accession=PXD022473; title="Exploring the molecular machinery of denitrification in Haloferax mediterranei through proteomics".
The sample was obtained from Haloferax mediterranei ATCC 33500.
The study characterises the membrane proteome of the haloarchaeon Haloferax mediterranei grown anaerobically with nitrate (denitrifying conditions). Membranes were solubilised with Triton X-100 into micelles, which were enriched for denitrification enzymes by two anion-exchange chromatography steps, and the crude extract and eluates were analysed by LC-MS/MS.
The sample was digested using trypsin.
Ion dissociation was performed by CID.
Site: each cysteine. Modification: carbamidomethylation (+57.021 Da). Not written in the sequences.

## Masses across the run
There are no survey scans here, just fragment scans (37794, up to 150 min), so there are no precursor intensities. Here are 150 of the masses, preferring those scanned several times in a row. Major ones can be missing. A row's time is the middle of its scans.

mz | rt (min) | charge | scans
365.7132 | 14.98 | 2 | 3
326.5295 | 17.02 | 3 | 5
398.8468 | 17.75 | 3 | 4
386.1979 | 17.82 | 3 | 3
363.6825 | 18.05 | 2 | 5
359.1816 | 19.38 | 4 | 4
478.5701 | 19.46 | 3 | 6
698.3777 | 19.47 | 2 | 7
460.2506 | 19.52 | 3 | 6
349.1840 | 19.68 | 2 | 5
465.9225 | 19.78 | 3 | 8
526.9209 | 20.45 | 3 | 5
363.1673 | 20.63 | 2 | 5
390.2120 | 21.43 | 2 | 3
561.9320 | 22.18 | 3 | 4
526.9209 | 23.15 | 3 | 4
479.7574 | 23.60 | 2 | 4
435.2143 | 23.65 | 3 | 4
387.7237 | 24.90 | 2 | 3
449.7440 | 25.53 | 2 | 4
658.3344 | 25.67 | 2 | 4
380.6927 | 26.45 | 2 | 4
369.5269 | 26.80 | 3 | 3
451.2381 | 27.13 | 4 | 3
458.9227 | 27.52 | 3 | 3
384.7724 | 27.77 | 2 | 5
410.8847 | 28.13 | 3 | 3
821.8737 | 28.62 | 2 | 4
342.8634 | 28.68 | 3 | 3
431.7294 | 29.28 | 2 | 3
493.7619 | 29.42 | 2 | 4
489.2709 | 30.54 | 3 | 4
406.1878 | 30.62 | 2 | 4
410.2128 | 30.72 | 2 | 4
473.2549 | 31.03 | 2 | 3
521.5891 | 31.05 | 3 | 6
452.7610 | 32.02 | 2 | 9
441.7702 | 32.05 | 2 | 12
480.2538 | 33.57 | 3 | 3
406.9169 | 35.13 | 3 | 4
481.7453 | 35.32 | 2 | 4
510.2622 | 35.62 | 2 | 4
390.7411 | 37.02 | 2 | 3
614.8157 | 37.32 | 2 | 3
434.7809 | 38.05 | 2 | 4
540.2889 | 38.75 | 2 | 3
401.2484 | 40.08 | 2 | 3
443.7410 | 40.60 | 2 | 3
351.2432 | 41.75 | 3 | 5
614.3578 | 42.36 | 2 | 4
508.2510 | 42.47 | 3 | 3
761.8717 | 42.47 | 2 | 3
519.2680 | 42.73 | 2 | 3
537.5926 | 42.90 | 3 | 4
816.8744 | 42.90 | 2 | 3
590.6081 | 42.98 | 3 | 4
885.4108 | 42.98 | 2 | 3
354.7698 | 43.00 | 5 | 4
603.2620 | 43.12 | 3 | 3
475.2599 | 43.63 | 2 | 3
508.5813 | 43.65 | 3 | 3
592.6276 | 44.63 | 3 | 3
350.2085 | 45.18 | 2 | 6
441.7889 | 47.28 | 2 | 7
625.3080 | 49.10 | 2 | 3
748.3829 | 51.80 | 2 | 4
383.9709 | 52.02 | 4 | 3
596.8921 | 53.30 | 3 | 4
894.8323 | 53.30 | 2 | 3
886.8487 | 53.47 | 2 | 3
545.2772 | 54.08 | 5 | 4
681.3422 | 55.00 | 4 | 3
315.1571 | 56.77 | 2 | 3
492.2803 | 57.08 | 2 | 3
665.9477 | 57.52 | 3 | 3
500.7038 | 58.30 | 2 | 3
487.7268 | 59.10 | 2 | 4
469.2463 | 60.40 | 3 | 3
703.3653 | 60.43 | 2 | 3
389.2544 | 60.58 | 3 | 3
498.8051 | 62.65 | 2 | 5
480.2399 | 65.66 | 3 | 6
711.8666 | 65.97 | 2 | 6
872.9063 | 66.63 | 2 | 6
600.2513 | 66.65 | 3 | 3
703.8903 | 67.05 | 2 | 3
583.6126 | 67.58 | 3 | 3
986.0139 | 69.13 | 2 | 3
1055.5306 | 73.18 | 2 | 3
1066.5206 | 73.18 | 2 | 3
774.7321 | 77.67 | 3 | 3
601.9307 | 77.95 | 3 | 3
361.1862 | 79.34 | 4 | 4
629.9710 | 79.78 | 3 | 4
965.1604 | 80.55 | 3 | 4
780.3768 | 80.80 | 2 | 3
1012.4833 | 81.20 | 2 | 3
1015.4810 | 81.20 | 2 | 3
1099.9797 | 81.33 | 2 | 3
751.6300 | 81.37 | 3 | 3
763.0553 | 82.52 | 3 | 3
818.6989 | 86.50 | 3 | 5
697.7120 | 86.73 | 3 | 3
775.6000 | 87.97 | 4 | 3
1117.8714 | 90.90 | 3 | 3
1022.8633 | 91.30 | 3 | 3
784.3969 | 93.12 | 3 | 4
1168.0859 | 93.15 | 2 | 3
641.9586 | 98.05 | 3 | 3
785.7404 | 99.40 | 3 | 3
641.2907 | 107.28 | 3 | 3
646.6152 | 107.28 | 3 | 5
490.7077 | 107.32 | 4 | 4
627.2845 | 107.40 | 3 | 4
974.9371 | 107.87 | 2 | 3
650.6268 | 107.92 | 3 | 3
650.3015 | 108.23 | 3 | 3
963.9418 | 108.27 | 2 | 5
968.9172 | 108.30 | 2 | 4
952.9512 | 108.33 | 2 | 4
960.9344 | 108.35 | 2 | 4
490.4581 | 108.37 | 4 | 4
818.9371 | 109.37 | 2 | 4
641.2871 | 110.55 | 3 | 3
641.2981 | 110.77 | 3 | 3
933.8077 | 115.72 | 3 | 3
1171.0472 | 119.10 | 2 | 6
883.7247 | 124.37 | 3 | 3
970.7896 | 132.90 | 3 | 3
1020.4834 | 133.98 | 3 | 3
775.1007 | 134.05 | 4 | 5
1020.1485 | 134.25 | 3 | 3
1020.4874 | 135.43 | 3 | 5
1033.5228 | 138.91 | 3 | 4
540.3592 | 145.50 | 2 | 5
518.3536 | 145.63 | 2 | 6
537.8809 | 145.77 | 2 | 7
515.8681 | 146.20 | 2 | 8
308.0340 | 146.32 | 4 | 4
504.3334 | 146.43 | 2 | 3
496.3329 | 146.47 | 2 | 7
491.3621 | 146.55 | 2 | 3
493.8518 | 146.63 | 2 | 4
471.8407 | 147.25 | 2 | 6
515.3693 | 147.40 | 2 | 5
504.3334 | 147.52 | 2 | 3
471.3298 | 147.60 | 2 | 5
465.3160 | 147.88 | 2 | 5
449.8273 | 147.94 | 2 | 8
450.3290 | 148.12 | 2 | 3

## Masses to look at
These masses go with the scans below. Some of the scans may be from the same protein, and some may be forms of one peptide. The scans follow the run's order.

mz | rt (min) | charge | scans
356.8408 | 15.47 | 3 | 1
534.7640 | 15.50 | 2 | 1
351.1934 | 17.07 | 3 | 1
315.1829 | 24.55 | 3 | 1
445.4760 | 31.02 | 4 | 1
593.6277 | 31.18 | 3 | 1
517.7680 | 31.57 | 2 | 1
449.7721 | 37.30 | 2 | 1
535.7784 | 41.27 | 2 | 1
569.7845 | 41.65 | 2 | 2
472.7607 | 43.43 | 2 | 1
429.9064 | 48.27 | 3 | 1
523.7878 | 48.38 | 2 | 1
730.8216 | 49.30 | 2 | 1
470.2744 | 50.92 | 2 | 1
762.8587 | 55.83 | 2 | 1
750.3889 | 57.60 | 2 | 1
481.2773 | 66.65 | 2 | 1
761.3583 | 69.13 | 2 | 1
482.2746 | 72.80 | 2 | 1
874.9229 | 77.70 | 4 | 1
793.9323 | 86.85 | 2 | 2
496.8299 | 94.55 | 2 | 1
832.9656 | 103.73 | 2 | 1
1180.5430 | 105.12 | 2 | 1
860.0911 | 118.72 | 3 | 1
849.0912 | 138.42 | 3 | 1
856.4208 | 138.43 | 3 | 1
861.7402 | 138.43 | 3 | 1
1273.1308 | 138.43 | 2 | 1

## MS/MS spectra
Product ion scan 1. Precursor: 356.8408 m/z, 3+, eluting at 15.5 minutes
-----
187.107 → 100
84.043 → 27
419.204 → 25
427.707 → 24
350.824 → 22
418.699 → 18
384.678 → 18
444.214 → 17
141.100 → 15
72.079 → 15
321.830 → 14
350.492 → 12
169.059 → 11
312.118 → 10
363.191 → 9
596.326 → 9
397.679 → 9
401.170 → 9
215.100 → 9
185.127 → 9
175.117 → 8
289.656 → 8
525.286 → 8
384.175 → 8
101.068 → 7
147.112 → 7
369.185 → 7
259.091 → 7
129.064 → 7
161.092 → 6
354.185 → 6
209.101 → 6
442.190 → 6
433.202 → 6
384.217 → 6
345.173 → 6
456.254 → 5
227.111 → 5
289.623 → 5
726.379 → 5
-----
Labelled peaks: y1 +R = 175.117, y5 = 525.286, y6 +A = 596.326, y7^2 +E = 363.191, y8^2 +E = 427.707, b2 +DV = 215.100, y7-H2O^2 = 354.185, y8-H2O^2 = 418.699, y8-NH3^2 = 419.204, a2 = 187.107, AH internal = 209.101, EE internal = 259.091, imm(V) = 72.079, imm(E-H2O) = 84.043
Putative IDs:
- DVEEAAAHAR | 0.99
Source protein: Isoleucine--tRNA ligase (ileS, M0J5W5)

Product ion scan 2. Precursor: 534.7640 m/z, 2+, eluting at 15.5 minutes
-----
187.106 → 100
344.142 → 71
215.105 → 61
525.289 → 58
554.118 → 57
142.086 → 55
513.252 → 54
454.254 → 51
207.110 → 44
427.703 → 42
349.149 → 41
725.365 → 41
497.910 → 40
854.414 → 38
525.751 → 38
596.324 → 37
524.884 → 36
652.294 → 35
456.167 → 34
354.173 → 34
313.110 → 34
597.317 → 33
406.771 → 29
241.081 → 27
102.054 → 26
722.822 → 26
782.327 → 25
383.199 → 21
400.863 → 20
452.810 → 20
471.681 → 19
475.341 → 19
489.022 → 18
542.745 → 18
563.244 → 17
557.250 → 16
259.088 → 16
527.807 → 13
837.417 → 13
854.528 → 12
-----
The same neutral mass as scan 1, at another charge and at about the same time. Shared peaks include scan 1's b2, y5, y6 and y8^2.
Labelled peaks: y4 = 454.254, y5 +A = 525.289, y6 +A = 596.324, y7 +E = 725.365, y8 +E = 854.414, y8^2 = 427.703, b2 +DV = 215.105, b3 +E = 344.142, a2 = 187.106, precursor-H2O^2 = 525.751, imm(E) = 102.054
Putative IDs:
- DVEEAAAHAR | 0.90
Source protein: Isoleucine--tRNA ligase (ileS, M0J5W5)

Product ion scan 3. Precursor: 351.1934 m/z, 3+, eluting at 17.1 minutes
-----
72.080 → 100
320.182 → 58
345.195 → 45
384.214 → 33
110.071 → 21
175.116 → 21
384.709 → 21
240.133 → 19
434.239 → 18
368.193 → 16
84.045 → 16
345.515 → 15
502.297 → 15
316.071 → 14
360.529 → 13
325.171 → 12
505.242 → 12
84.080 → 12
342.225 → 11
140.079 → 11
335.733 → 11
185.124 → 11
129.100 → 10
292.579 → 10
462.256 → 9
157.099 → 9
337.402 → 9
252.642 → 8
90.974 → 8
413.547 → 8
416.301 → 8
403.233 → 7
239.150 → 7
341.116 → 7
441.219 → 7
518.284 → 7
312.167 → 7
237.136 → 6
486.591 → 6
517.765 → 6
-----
Labelled peaks: y1 +R = 175.116, y3 +VE = 403.233, y4 +V = 502.297, y5^2 +H = 320.182, y7^2 +GA = 384.214, y9^2 +GV = 462.256, b7^2 = 325.171, precursor-H2O^3 = 345.195, precursor-NH3^3 = 345.515, HV internal = 237.136, imm(V) = 72.080, imm(E-H2O) = 84.045, imm(H) = 110.071
Putative IDs:
- QGVGAHVVER | 0.99
Source protein: Acetyltransferase (argA, I3R538)

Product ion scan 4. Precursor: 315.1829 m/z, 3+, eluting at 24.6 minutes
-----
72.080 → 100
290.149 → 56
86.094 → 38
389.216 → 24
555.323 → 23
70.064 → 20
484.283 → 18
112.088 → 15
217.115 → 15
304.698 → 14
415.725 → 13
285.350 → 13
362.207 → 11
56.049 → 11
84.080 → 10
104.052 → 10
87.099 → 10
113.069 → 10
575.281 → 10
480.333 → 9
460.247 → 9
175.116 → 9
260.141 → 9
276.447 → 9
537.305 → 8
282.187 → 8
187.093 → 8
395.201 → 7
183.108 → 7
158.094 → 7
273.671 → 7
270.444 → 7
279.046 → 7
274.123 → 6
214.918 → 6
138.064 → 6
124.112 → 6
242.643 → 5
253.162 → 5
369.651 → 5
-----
Labelled peaks: y1 +R = 175.116, y2 +D = 290.149, y3 +V = 389.216, y4 +A = 460.247, y5 +D = 575.281, y7^2 +RV = 415.725, b4 = 484.283, b4^2 = 242.643, b5 +A = 555.323, y1-NH3 = 158.094, b2-NH3 = 253.162, b5-H2O = 537.305, imm(V) = 72.080, imm(L/I) = 86.094
Putative IDs:
- LRVDAVDR | 0.99
Source protein: DUF373 family protein (HFX_0856, I3R2W7)

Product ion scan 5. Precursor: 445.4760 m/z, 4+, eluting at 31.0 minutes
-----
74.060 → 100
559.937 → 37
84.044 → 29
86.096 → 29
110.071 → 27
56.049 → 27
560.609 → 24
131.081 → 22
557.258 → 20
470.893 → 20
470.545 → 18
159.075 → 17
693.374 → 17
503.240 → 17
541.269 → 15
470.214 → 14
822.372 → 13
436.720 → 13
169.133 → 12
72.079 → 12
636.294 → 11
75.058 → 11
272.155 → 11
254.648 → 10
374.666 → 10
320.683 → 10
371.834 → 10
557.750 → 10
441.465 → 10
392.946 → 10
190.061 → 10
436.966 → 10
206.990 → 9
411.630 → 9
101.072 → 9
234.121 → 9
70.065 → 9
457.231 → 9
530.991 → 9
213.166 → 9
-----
Labelled peaks: y7 = 822.372, y10^2 +PGH = 557.258, y10^3 = 371.834, y12^2 +SA = 636.294, y13^3 +H = 470.214, y14^3 +V = 503.240, y16^3 +GL = 559.937, b2 +TG = 159.075, b3 +L = 272.155, b5^2 +VH = 254.648, y6-NH3^2 = 374.666, a1 = 74.060, a2 = 131.081, imm(P) = 70.065, imm(V) = 72.079, imm(E-H2O) = 84.044, imm(L/I) = 86.096, imm(H) = 110.071, y13^3 isotope = 470.545
Putative IDs:
- TGLVHSAPGHGQEDFAR | 0.90
Source protein: Isoleucine--tRNA ligase (ileS, M0J5W5)

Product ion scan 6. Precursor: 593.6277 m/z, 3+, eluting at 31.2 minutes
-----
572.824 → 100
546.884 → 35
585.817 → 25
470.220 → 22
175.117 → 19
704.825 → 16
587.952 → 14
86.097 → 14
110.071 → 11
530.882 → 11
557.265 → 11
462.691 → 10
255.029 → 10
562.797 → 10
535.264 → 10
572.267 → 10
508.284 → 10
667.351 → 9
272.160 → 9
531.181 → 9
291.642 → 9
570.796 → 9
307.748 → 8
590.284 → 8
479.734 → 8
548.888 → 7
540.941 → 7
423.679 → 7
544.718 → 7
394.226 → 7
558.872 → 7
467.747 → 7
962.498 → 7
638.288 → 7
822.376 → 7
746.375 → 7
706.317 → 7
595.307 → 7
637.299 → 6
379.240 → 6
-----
Same neutral mass as scan 5, at another charge and at about the same time. Recurring here: scan 5's b3, y7 and y10^2.
Labelled peaks: y1 +R = 175.117, y5 = 637.299, y7 +GQ = 822.376, y10^2 +PGH = 557.265, y13^2 +HSA = 704.825, b3 +TGL = 272.160, b5 +VH = 508.284, precursor-NH3^3 = 587.952, imm(L/I) = 86.097, imm(H) = 110.071
Putative IDs:
- TGLVHSAPGHGQEDFAR | 0.90
Source protein: Isoleucine--tRNA ligase (ileS, M0J5W5)

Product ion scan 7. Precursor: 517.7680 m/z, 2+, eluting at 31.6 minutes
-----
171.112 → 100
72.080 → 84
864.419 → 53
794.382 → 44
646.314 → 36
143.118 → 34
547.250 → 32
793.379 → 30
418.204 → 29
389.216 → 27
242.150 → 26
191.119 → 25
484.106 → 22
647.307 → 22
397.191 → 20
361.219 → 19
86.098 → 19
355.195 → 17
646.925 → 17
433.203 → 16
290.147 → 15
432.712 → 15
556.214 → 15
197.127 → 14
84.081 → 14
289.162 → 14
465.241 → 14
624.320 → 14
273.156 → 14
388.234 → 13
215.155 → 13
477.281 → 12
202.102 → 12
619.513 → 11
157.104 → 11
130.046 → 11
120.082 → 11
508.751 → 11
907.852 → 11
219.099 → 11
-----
Labelled peaks: y2 +NR = 289.162, y3 +E = 418.204, y4 +E = 547.250, y5 +V = 646.314, y6 +F = 793.379, y6^2 = 397.191, y7 +A = 864.419, y7^2 = 432.712, b2 +VA = 171.112, b3 +A = 242.150, b4 +F = 389.216, a2 = 143.118, AAF internal = 290.147, imm(V) = 72.080, imm(F) = 120.082
Putative IDs:
- VAAFVEENR | 0.99
Source protein: Isoleucine--tRNA ligase (ileS, M0J5W5)

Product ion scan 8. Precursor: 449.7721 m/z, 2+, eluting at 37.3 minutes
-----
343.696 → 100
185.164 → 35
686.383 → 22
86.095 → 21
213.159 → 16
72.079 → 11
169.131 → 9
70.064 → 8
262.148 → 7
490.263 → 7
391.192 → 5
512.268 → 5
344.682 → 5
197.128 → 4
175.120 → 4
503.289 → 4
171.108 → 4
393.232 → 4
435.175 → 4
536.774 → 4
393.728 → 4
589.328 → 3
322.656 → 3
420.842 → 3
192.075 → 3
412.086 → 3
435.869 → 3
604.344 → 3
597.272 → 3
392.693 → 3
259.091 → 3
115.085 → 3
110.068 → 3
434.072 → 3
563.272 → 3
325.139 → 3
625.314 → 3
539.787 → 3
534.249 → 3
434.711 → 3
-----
Labelled peaks: y1 +R = 175.120, y2 +S = 262.148, y3 +E = 391.192, y4 +V = 490.263, y5 +V = 589.328, y6 +P = 686.383, y6^2 = 343.696, y7^2 +V = 393.232, b2 +LV = 213.159, a2 = 185.164, VP internal = 197.128, PVVES internal = 512.268, imm(P) = 70.064, imm(V) = 72.079, imm(L/I) = 86.095
Putative IDs:
- LVPVVESR | 0.99
Source protein: DUF373 family protein (HFX_0856, I3R2W7)

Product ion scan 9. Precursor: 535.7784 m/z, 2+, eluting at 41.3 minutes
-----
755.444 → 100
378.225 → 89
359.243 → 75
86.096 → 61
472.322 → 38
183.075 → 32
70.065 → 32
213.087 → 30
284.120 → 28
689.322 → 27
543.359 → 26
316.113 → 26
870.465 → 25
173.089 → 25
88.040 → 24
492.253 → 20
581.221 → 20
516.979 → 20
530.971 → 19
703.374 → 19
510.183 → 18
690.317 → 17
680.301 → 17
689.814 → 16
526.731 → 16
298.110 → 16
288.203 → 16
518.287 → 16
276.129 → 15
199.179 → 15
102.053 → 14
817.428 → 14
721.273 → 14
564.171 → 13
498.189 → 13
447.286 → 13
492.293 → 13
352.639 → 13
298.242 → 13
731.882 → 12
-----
Labelled peaks: y2 +LR = 288.203, y3 +A = 359.243, y4 +I = 472.322, y5 +A = 543.359, y7 +PD = 755.444, y7^2 = 378.225, y8 +D = 870.465, b3 +EAD = 316.113, b2-H2O = 183.075, b5-H2O = 510.183, b6-H2O = 581.221, a1 = 102.053, a2 = 173.089, DP internal = 213.087, imm(P) = 70.065, imm(L/I) = 86.096, imm(D) = 88.040
Putative IDs:
- EADPDAIALR | 0.99
Source protein: Acetyltransferase (argA, I3R538)

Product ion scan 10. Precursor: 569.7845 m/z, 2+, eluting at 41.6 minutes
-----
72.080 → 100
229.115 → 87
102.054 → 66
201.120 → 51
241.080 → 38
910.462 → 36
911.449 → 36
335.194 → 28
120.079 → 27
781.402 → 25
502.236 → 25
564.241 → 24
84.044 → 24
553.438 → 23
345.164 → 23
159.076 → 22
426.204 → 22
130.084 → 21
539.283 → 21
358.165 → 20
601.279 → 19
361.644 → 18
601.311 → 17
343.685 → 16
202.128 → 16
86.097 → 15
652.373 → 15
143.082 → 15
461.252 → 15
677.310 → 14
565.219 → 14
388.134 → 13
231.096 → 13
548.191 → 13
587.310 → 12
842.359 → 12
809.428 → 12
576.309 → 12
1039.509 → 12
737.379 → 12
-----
Labelled peaks: y3 +TSK = 335.194, y5 +GF = 539.283, y6 +L = 652.373, y7 +E = 781.402, y8 +E = 910.462, y9 +E = 1039.509, b2 +VE = 229.115, b3 +E = 358.165, y1-NH3 = 130.084, a2 = 201.120, imm(V) = 72.080, imm(E-H2O) = 84.044, imm(L/I) = 86.097, imm(F) = 120.079
Putative IDs:
- VEEELGFTSK | 0.99
Source protein: Isoleucine--tRNA ligase (ileS, M0J5W5)

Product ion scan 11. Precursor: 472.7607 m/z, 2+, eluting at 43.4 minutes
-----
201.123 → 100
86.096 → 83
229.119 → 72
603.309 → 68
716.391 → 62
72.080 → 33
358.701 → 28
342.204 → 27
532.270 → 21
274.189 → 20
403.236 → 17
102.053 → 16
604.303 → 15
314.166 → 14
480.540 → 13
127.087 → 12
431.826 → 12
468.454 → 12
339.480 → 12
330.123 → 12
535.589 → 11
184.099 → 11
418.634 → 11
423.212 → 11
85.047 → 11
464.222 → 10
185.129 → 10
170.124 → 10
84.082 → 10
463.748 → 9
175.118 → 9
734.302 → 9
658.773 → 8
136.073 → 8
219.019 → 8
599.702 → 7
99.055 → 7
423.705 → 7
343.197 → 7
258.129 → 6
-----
Labelled peaks: y1 +R = 175.118, y2 +V = 274.189, y3 +E = 403.236, y4 +E = 532.270, y5 +A = 603.309, y6 +I = 716.391, y6^2 = 358.701, b2 +DL = 229.119, b3 +I = 342.204, y4-NH3^2 = 258.129, a2 = 201.123, precursor-H2O^2 = 463.748, IA internal = 185.129, imm(V) = 72.080, imm(L/I) = 86.096
Putative IDs:
- DLIAEEVR | 0.99
Source protein: Isoleucine--tRNA ligase (ileS, M0J5W5)

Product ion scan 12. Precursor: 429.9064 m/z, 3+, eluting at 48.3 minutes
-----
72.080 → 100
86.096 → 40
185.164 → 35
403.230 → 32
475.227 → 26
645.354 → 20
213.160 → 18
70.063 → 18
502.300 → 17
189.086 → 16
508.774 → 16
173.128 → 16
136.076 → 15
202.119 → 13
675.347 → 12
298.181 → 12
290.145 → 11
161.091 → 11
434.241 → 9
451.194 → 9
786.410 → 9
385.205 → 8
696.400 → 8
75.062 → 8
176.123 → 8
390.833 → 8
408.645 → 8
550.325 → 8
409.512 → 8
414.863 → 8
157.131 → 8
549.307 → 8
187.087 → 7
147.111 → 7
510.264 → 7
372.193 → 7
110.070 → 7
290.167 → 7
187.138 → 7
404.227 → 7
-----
Labelled peaks: y2 +DR = 290.145, y3 +I = 403.230, y3^2 = 202.119, y4 +V = 502.300, y8^2 = 508.774, b5 = 510.264, b7 +LY = 786.410, y9-H2O^2 = 549.307, b8-H2O^2 = 434.241, VI-CO internal = 185.164, VI internal = 213.160, imm(V) = 72.080, imm(L/I) = 86.096, imm(H) = 110.070, imm(Y) = 136.076
Putative IDs:
- ATVHTLYVIDR | 0.99
Source protein: Universal stress protein (usp26, I3R9Z5)

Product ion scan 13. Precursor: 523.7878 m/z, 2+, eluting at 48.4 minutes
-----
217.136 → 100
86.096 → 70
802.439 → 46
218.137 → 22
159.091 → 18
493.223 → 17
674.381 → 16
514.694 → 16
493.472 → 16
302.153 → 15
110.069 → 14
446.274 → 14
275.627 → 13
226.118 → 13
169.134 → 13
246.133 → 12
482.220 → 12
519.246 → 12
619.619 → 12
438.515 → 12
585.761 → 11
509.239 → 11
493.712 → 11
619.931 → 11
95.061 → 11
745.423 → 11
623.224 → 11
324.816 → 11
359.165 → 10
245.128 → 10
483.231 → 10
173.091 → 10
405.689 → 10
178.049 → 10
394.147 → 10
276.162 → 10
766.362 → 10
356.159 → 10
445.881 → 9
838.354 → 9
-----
Labelled peaks: y2 +TR = 276.162, y4 +GL = 446.274, y6 +VE = 674.381, y7 +A = 745.423, y8 +G = 802.439, b2 +IM = 245.128, b3 +G = 302.153, a2 = 217.136, imm(L/I) = 86.096
Putative IDs:
- IMGAVEGLTR | 0.99
Source protein: Isoleucine--tRNA ligase (ileS, M0J5W5)

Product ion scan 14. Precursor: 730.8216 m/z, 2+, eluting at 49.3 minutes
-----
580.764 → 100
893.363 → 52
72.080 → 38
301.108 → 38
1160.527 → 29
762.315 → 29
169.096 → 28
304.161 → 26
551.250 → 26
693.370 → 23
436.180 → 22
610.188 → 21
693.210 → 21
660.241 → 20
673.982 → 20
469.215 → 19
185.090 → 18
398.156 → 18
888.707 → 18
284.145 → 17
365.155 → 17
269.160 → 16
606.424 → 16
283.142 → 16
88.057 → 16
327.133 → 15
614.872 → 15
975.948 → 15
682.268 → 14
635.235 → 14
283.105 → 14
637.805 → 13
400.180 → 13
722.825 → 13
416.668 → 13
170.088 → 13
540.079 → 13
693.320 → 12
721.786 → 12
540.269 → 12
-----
Labelled peaks: y2 +ER = 304.161, y6 = 762.315, y7 +M = 893.363, y10 +PAV = 1160.527, y10^2 = 580.764, b3-H2O = 283.105, b6-NH3 = 551.250, imm(V) = 72.080
Putative IDs:
- DANPAVMDDLDER | 0.90
Source protein: Isoleucine--tRNA ligase (ileS, M0J5W5)

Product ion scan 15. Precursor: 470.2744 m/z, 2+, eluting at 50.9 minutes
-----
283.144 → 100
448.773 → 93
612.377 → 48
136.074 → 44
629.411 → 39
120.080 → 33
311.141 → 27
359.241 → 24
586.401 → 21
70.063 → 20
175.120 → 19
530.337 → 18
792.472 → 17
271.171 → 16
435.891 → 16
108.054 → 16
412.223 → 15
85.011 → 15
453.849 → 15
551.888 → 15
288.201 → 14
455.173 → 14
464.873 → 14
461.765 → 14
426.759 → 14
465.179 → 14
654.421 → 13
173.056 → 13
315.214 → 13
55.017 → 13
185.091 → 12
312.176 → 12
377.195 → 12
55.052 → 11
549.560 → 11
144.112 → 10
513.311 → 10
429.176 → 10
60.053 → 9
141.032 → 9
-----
Labelled peaks: y1 +R = 175.120, y2 +I = 288.201, y3 +A = 359.241, y4 +K(carb) = 530.337, y5 +V = 629.411, y5^2 = 315.214, y6 +Y = 792.472, b2 +FY = 311.141, y4-NH3 = 513.311, y5-NH3 = 612.377, a2 = 283.144, precursor-NH3^2 = 461.765, imm(F) = 120.080, imm(Y) = 136.074
Putative IDs:
- FYVK(carb)AIR | 0.90
Source protein: Isoleucine--tRNA ligase (ileS, M0J5W5)

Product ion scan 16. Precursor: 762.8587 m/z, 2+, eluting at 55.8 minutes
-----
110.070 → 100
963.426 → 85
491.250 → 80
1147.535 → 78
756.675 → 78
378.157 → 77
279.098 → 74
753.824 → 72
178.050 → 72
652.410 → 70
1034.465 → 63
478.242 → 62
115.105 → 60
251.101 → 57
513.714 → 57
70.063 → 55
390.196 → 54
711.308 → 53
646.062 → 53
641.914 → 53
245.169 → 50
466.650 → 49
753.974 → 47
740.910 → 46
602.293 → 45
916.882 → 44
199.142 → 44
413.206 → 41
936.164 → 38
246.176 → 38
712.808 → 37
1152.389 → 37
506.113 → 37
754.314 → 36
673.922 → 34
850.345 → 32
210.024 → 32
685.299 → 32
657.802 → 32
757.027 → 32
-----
Labelled peaks: y3 +NEK = 390.196, y7 = 850.345, y8 +L = 963.426, y9 +A = 1034.465, y10 +I = 1147.535, b2 +DY = 279.098, b4 +VI = 491.250, a2 = 251.101
Putative IDs:
- DYVIALDEESNEK | 0.99
Source protein: Acetyltransferase (argA, I3R538)

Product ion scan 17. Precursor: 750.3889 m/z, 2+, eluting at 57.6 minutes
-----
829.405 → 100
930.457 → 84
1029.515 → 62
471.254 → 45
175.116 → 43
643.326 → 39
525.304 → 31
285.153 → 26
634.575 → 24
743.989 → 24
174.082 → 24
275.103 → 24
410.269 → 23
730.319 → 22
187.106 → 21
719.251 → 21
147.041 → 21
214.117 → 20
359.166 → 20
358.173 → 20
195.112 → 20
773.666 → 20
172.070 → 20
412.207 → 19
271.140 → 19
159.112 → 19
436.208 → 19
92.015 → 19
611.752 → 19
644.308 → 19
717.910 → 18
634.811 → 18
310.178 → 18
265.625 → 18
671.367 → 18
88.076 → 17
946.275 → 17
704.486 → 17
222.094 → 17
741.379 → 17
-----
Labelled peaks: y1 +R = 175.116, y7 = 829.405, y8 +T = 930.457, y9 +V = 1029.515, b2 +SV = 187.106, b4 +GN = 358.173, b5 +I = 471.254, b7 +VT = 671.367, a2 = 159.112, precursor-H2O^2 = 741.379, GN internal = 172.070, VGN internal = 271.140, GNI internal = 285.153
Putative IDs:
- SVGNIVTPEEAIDR | 0.90
Source protein: Isoleucine--tRNA ligase (ileS, M0J5W5)

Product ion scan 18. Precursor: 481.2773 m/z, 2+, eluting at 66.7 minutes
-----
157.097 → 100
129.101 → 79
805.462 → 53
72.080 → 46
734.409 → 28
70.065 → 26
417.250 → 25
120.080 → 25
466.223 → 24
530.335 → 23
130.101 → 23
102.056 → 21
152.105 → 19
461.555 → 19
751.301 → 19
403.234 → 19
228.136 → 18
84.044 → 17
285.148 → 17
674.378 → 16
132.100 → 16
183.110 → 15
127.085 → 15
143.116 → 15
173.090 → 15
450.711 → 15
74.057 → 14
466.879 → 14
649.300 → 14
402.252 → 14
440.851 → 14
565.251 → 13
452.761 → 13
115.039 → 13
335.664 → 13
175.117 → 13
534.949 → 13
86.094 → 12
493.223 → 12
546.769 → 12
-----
Labelled peaks: y1 +R = 175.117, y3 +LE = 417.250, y4 +L = 530.335, y6 +GF = 734.409, y7 +A = 805.462, y7^2 = 403.234, y8^2 +V = 452.761, b2 +GV = 157.097, b3 +A = 228.136, a2 = 129.101, imm(V) = 72.080, imm(E-H2O) = 84.044, imm(L/I) = 86.094, imm(E) = 102.056, imm(F) = 120.080
Putative IDs:
- GVAGFLLER | 0.99
Source protein: DUF373 family protein (HFX_0856, I3R2W7)

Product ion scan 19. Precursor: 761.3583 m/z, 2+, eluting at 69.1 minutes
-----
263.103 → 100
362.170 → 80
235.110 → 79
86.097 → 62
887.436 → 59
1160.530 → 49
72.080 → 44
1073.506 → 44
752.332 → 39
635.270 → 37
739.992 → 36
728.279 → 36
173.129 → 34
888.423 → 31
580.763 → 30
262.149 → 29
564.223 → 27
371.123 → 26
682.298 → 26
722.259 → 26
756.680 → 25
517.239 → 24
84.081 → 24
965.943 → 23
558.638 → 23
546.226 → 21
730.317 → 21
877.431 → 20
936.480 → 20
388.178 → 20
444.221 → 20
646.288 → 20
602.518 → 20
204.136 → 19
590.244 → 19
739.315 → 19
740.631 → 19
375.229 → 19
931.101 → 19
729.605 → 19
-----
Labelled peaks: y2 +SR = 262.149, y3 +I = 375.229, y7 = 887.436, y7^2 = 444.221, y9 +DA = 1073.506, y10 +S = 1160.530, y10^2 = 580.763, b2 +DF = 263.103, b3 +V = 362.170, b5 +SD = 564.223, b6 +A = 635.270, b5-H2O = 546.226, a2 = 235.110, precursor-H2O^2 = 752.332, imm(V) = 72.080, imm(L/I) = 86.097
Putative IDs:
- DFVSDAPDWNISR | 0.99
Source protein: Isoleucine--tRNA ligase (ileS, M0J5W5)

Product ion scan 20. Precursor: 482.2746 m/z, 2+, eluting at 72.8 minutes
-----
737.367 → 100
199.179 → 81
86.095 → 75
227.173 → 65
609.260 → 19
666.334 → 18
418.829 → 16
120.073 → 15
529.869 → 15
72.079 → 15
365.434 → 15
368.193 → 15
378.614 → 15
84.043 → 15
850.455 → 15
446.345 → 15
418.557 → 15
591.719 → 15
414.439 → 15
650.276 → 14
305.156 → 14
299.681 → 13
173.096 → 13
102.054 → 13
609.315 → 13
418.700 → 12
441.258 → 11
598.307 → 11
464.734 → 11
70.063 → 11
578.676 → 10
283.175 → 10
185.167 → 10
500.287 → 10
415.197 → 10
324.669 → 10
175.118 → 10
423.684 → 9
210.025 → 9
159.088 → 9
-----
Labelled peaks: y1 +R = 175.118, y4 +WTF = 609.315, y4^2 = 305.156, y5 +G = 666.334, y6 +A = 737.367, y7 +L = 850.455, b2 +LL = 227.173, y5-H2O^2 = 324.669, a2 = 199.179, imm(L/I) = 86.095
Putative IDs:
- LLAGWTFR | 0.99
Source protein: 30S ribosomal protein S1 (HFX_1469, I3R4L7)

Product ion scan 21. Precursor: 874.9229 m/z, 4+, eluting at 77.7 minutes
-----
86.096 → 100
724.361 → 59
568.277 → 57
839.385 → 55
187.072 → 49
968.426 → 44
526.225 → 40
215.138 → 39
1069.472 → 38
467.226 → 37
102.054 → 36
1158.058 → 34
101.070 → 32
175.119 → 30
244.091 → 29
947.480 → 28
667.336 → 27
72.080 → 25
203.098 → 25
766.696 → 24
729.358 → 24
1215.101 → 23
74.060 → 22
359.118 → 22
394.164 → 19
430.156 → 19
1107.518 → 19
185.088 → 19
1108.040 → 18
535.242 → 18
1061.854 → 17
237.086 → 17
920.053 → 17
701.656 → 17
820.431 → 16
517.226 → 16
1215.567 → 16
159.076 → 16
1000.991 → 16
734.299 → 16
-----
Labelled peaks: y1 +R = 175.119, y3 +YE = 467.226, y4 +T = 568.277, y5 +V = 667.336, y6 +G = 724.361, y7 +D = 839.385, y8 +E = 968.426, y9 +T = 1069.472, y9^2 = 535.242, b2 +AD = 187.072, b4 +QD = 430.156, b20^2 = 1107.518, b21^2 +T = 1158.058, b5-NH3 = 526.225, a2 = 159.076, IT internal = 215.138, DQ internal = 244.091, DQD internal = 359.118, imm(V) = 72.080, imm(T) = 74.060, imm(L/I) = 86.096, imm(Q) = 101.070, imm(E) = 102.054
Putative IDs:
- ADQDIDPETVDLHRPSVDPITITEDGVTYER | 0.90
Source protein: Isoleucine--tRNA ligase (ileS, M0J5W5)

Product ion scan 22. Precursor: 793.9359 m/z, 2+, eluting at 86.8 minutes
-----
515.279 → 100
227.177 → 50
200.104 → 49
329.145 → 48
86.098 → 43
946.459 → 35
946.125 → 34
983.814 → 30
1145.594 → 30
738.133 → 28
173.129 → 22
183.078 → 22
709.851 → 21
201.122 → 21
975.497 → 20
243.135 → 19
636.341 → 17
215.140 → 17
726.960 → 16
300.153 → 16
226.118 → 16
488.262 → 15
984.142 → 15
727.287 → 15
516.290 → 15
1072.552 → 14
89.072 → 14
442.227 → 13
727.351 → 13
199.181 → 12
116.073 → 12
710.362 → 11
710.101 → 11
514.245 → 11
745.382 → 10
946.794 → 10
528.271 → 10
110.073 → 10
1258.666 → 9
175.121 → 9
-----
Labelled peaks: y5 = 515.279, y9 = 975.497, y9^2 = 488.262, y11 +GL = 1145.594, b2 +AQ = 200.104, b3 +E = 329.145, b4 +L = 442.227, b7 +GLD = 727.351, b10 +VFV = 1072.552, b2-NH3 = 183.078, ELG internal = 300.153, imm(L/I) = 86.098
Putative IDs:
- AQELGLDVFVPVDGK | 0.90
Source protein: Isoleucine--tRNA ligase (ileS, M0J5W5)

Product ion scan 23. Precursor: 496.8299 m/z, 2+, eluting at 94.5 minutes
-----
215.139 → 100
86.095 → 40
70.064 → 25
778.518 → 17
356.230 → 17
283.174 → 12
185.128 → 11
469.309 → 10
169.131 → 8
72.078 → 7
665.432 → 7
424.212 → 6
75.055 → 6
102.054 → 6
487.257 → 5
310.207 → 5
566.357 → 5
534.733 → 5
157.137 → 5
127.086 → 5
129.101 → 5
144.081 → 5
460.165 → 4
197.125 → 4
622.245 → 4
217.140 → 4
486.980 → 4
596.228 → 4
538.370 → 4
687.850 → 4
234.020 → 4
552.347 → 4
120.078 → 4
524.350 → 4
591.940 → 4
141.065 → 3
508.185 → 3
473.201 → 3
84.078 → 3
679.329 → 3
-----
Labelled peaks: y2 +PV = 215.139, y5 +PVL = 524.350, b2 +LA = 185.128, b3 +K(carb) = 356.230, b4 +I = 469.309, b5 +P = 566.357, b6 +V = 665.432, b7 +L = 778.518, a2 = 157.137, a5 = 538.370, imm(P) = 70.064, imm(V) = 72.078, imm(L/I) = 86.095
Putative IDs:
- LAK(carb)IPVLPV | 0.85
Source protein: Universal stress protein (usp26, I3R9Z5)

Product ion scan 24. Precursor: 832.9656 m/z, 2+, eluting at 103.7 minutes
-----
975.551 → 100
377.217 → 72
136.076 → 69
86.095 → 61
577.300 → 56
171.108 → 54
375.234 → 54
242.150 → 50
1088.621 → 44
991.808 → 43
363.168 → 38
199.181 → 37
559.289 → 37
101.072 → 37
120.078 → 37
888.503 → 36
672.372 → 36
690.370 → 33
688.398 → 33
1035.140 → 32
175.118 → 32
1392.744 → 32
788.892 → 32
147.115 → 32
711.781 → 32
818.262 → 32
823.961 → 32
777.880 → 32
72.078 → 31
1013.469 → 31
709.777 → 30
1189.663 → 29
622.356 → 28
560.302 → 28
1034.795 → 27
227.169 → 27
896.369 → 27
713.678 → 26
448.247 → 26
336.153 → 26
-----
Labelled peaks: y1 +R = 175.118, y3 +SL = 375.234, y6 +LAE = 688.398, y8 +TV = 888.503, y9 +S = 975.551, y10 +L = 1088.621, y11 +T = 1189.663, b3 +LGA = 242.150, b6 +YAT = 577.300, b7 +L = 690.370, y12-NH3^2 = 622.356, b6-H2O = 559.289, b7-H2O = 672.372, precursor-H2O^2 = 823.961, YAT internal = 336.153, imm(V) = 72.078, imm(L/I) = 86.095, imm(Y) = 136.076
Putative IDs:
- LGAYATLSTVLAESLR | 0.99
Source protein: Isoleucine--tRNA ligase (ileS, M0J5W5)

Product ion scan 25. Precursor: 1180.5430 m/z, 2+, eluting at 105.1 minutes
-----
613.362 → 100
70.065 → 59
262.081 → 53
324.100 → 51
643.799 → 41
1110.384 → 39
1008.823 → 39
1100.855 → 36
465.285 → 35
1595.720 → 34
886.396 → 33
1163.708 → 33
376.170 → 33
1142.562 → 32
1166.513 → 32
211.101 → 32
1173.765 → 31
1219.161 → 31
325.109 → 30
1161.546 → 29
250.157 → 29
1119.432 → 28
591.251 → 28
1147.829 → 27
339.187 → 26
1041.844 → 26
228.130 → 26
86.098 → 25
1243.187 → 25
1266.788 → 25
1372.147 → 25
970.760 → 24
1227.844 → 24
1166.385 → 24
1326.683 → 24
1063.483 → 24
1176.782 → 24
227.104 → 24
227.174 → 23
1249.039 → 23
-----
Labelled peaks: y5 = 613.362, y10 = 1142.562, y12 +AL = 1326.683, b2 +YC = 324.100, imm(P) = 70.065, imm(L/I) = 86.098
Putative IDs:
- YCTQ(deam)FGFEALDADDLPEVLR | 0.35
- YCTQFGFEALDADDLPEVLR with an M+1 precursor | 0.10
The extra dalton could be deamidation or an isotope peak.
Source protein: Acetyltransferase (argA, I3R538), if the peptide is right

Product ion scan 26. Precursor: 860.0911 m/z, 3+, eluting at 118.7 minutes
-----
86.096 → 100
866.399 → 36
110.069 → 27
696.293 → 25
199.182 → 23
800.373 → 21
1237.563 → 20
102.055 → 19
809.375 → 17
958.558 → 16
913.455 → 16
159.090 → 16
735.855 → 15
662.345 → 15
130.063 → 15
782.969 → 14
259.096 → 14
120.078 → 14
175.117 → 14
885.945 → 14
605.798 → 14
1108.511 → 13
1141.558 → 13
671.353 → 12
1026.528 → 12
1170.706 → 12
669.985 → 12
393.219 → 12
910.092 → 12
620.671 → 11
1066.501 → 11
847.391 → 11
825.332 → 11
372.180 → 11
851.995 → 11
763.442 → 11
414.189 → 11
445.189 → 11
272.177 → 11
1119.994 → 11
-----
Labelled peaks: y1 +R = 175.117, y6 = 696.293, y7 +L = 809.375, y8 +G = 866.399, y10 +EL = 1108.511, y11 +E = 1237.563, b6 = 800.373, b7 +L = 913.455, b8 +L = 1026.528, b9 +D = 1141.558, b11^2 +SL = 671.353, b12^2 +E = 735.855, b10-H2O^2 = 605.798, b11-H2O^2 = 662.345, DSLE internal = 445.189, imm(L/I) = 86.096, imm(E) = 102.055, imm(F) = 120.078, imm(W) = 159.090
Putative IDs:
- NRDEVWLLDSLEELGLDDGSFR | 0.90
Source protein: Acetyltransferase (argA, I3R538)

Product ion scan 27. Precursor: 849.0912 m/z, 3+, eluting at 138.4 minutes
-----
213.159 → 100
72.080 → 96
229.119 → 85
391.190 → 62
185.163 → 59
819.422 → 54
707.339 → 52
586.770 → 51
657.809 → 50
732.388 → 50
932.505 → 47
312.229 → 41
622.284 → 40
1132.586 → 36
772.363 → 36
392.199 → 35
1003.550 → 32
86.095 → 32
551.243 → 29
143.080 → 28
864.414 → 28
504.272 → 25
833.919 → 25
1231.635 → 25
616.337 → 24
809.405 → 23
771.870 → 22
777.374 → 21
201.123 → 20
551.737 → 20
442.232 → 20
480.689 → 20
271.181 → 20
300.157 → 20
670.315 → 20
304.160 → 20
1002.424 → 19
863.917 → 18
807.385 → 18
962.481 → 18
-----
Labelled peaks: y2 +ER = 304.160, y3 +S = 391.190, y4 +L = 504.272, y6 +DL = 732.388, y7 +S = 819.422, y8 +L = 932.505, y9 +A = 1003.550, y10 +E = 1132.586, y11 +V = 1231.635, y11^2 = 616.337, b2 +IV = 213.159, b3 +V = 312.229, b9 = 1002.424, a2 = 185.163, AA internal = 143.080, LS internal = 201.123, VE internal = 229.119, EVA internal = 300.157, imm(V) = 72.080, imm(L/I) = 86.095
Putative IDs:
- IVVESDDDEVAAAVEALSDLLSER | 0.99
Source protein: Isoleucine--tRNA ligase (ileS, M0J5W5)

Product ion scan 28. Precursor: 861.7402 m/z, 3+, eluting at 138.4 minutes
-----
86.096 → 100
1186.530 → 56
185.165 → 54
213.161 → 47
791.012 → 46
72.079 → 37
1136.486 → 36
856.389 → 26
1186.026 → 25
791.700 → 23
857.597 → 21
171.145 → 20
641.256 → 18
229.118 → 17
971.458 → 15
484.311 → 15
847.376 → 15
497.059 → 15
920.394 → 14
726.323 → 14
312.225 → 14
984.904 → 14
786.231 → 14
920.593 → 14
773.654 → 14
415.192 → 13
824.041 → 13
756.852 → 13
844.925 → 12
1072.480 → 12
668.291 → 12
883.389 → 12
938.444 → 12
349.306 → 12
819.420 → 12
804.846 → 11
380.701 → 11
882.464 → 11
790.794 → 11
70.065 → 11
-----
Labelled peaks: no ion series assigned
Putative IDs: unknown

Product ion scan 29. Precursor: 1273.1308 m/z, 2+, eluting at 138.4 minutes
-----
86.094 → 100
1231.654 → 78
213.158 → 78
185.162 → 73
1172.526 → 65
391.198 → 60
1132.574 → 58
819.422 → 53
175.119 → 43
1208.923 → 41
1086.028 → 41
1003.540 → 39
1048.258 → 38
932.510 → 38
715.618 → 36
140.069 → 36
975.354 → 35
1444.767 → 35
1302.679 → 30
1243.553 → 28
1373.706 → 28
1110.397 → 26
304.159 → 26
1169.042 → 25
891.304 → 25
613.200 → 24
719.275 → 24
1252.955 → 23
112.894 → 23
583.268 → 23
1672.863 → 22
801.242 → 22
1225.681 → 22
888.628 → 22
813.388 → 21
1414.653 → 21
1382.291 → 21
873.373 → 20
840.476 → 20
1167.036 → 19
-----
Same neutral mass as scan 27, in a different charge state and at about the same time. Shared peaks include scan 27's b2, y2, y3, y7, y8, y9, y10 and y11.
Labelled peaks: y1 +R = 175.119, y2 +E = 304.159, y3 +S = 391.198, y7 = 819.422, y8 +L = 932.510, y9 +A = 1003.540, y10 +E = 1132.574, y11 +V = 1231.654, y12 +A = 1302.679, y13 +A = 1373.706, y14 +A = 1444.767, y16 +EV = 1672.863, y22^2 = 1167.036, b2 +IV = 213.158, b8 = 873.373, b11 +EVA = 1172.526, b12 +A = 1243.553, a2 = 185.162, imm(L/I) = 86.094
Putative IDs:
- IVVESDDDEVAAAVEALSDLLSER | 0.99
Source protein: Isoleucine--tRNA ligase (ileS, M0J5W5)

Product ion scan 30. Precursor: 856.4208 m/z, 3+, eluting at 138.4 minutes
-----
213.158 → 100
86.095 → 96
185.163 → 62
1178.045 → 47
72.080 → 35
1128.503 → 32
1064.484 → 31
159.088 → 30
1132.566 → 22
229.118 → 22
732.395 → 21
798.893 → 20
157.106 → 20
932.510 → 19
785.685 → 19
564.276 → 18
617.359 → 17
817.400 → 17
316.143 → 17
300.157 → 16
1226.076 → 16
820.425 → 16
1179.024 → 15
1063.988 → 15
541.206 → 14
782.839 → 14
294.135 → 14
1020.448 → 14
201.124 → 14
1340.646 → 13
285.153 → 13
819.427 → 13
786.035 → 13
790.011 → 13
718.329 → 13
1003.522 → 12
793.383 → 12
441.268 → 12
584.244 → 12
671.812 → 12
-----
Labelled peaks: y5 = 617.359, y6 +D = 732.395, y7 +S = 819.427, y8 +L = 932.510, y9 +A = 1003.522, y10 +E = 1132.566, y20^2 = 1063.988, y21^2 +E = 1128.503, y22^2 +V = 1178.045, b2 +IV = 213.158, b4 +VE = 441.268, y1-H2O = 157.106, a2 = 185.163, LS internal = 201.124, VE internal = 229.118, imm(V) = 72.080, imm(L/I) = 86.095, y20^2 isotope = 1064.484
Putative IDs:
- IVVESDDDEVAAAVEALSDLLSER + a sodium ion in place of a proton (+21.982 Da) (site open) | 0.40
Source protein: Isoleucine--tRNA ligase (ileS, M0J5W5), if the peptide is right

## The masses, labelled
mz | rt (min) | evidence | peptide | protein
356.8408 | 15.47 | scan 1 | DVEEAAAHAR | ileS
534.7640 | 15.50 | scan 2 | DVEEAAAHAR | ileS
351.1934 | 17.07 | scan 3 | QGVGAHVVER | argA
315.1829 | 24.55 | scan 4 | LRVDAVDR | DUF373 family protein (I3R2W7)
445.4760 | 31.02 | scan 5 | TGLVHSAPGHGQEDFAR | ileS
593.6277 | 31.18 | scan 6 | TGLVHSAPGHGQEDFAR | ileS
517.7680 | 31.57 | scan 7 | VAAFVEENR | ileS
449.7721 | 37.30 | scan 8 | LVPVVESR | DUF373 family protein (I3R2W7)
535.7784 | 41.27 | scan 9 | EADPDAIALR | argA
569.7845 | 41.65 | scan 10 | VEEELGFTSK | ileS
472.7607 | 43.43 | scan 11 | DLIAEEVR | ileS
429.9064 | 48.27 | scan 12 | ATVHTLYVIDR | usp26
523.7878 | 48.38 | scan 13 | IMGAVEGLTR | ileS
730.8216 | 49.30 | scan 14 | DANPAVMDDLDER | ileS
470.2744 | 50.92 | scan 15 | FYVK(carb)AIR | ileS
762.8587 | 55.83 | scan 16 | DYVIALDEESNEK | argA
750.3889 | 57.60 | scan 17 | SVGNIVTPEEAIDR | ileS
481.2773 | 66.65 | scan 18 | GVAGFLLER | DUF373 family protein (I3R2W7)
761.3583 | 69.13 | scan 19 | DFVSDAPDWNISR | ileS
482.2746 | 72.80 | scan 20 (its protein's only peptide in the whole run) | LLAGWTFR | 30S ribosomal protein S1 (I3R4L7) (rests on one peptide)
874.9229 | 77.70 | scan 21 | ADQDIDPETVDLHRPSVDPITITEDGVTYER | ileS
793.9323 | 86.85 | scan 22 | AQELGLDVFVPVDGK | ileS
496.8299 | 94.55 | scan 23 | LAK(carb)IPVLPV | usp26
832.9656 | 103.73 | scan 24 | LGAYATLSTVLAESLR | ileS
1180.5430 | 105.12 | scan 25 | YCTQ(deam)FGFEALDADDLPEVLR (only a guess) | argA, if the peptide is right
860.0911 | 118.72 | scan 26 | NRDEVWLLDSLEELGLDDGSFR | argA
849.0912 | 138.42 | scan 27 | IVVESDDDEVAAAVEALSDLLSER | ileS
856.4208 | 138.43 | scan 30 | IVVESDDDEVAAAVEALSDLLSER with a sodium ion in place of a proton (+21.982 Da) (unlocalised) (only a guess) | ileS, if the peptide is right
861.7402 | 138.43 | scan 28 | no label | -
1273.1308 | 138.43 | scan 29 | IVVESDDDEVAAAVEALSDLLSER | ileS

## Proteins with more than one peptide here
- Scans 1, 2, 5, 6, 7, 10, 11, 13, 14, 15, 17, 19, 21, 22, 24, 27 and 29: 14 peptides of Isoleucine--tRNA ligase (ileS, M0J5W5). These scans cover residues 123-132, 348-379, 396-408, 471-483, 520-550, 634-647, 757-763, 776-791, 841-850, 864-887, 924-933 and 1023-1039 of its 1071 residues. Scan 30 may belong here too.
- Scans 3, 9, 16 and 26: 4 peptides of Acetyltransferase (argA, I3R538). These scans cover residues 8-29, 32-44, 74-83 and 132-141 of its 193 residues. Scan 25 may belong here too.
- Scans 4, 8 and 18: 3 peptides of DUF373 family protein (HFX_0856, I3R2W7). These scans cover residues 114-129 and 310-318 of its 379 residues.
- Scans 12 and 23: 2 peptides of Universal stress protein (usp26, I3R9Z5). These scans cover residues 31-41 and 132-140 of its 140 residues.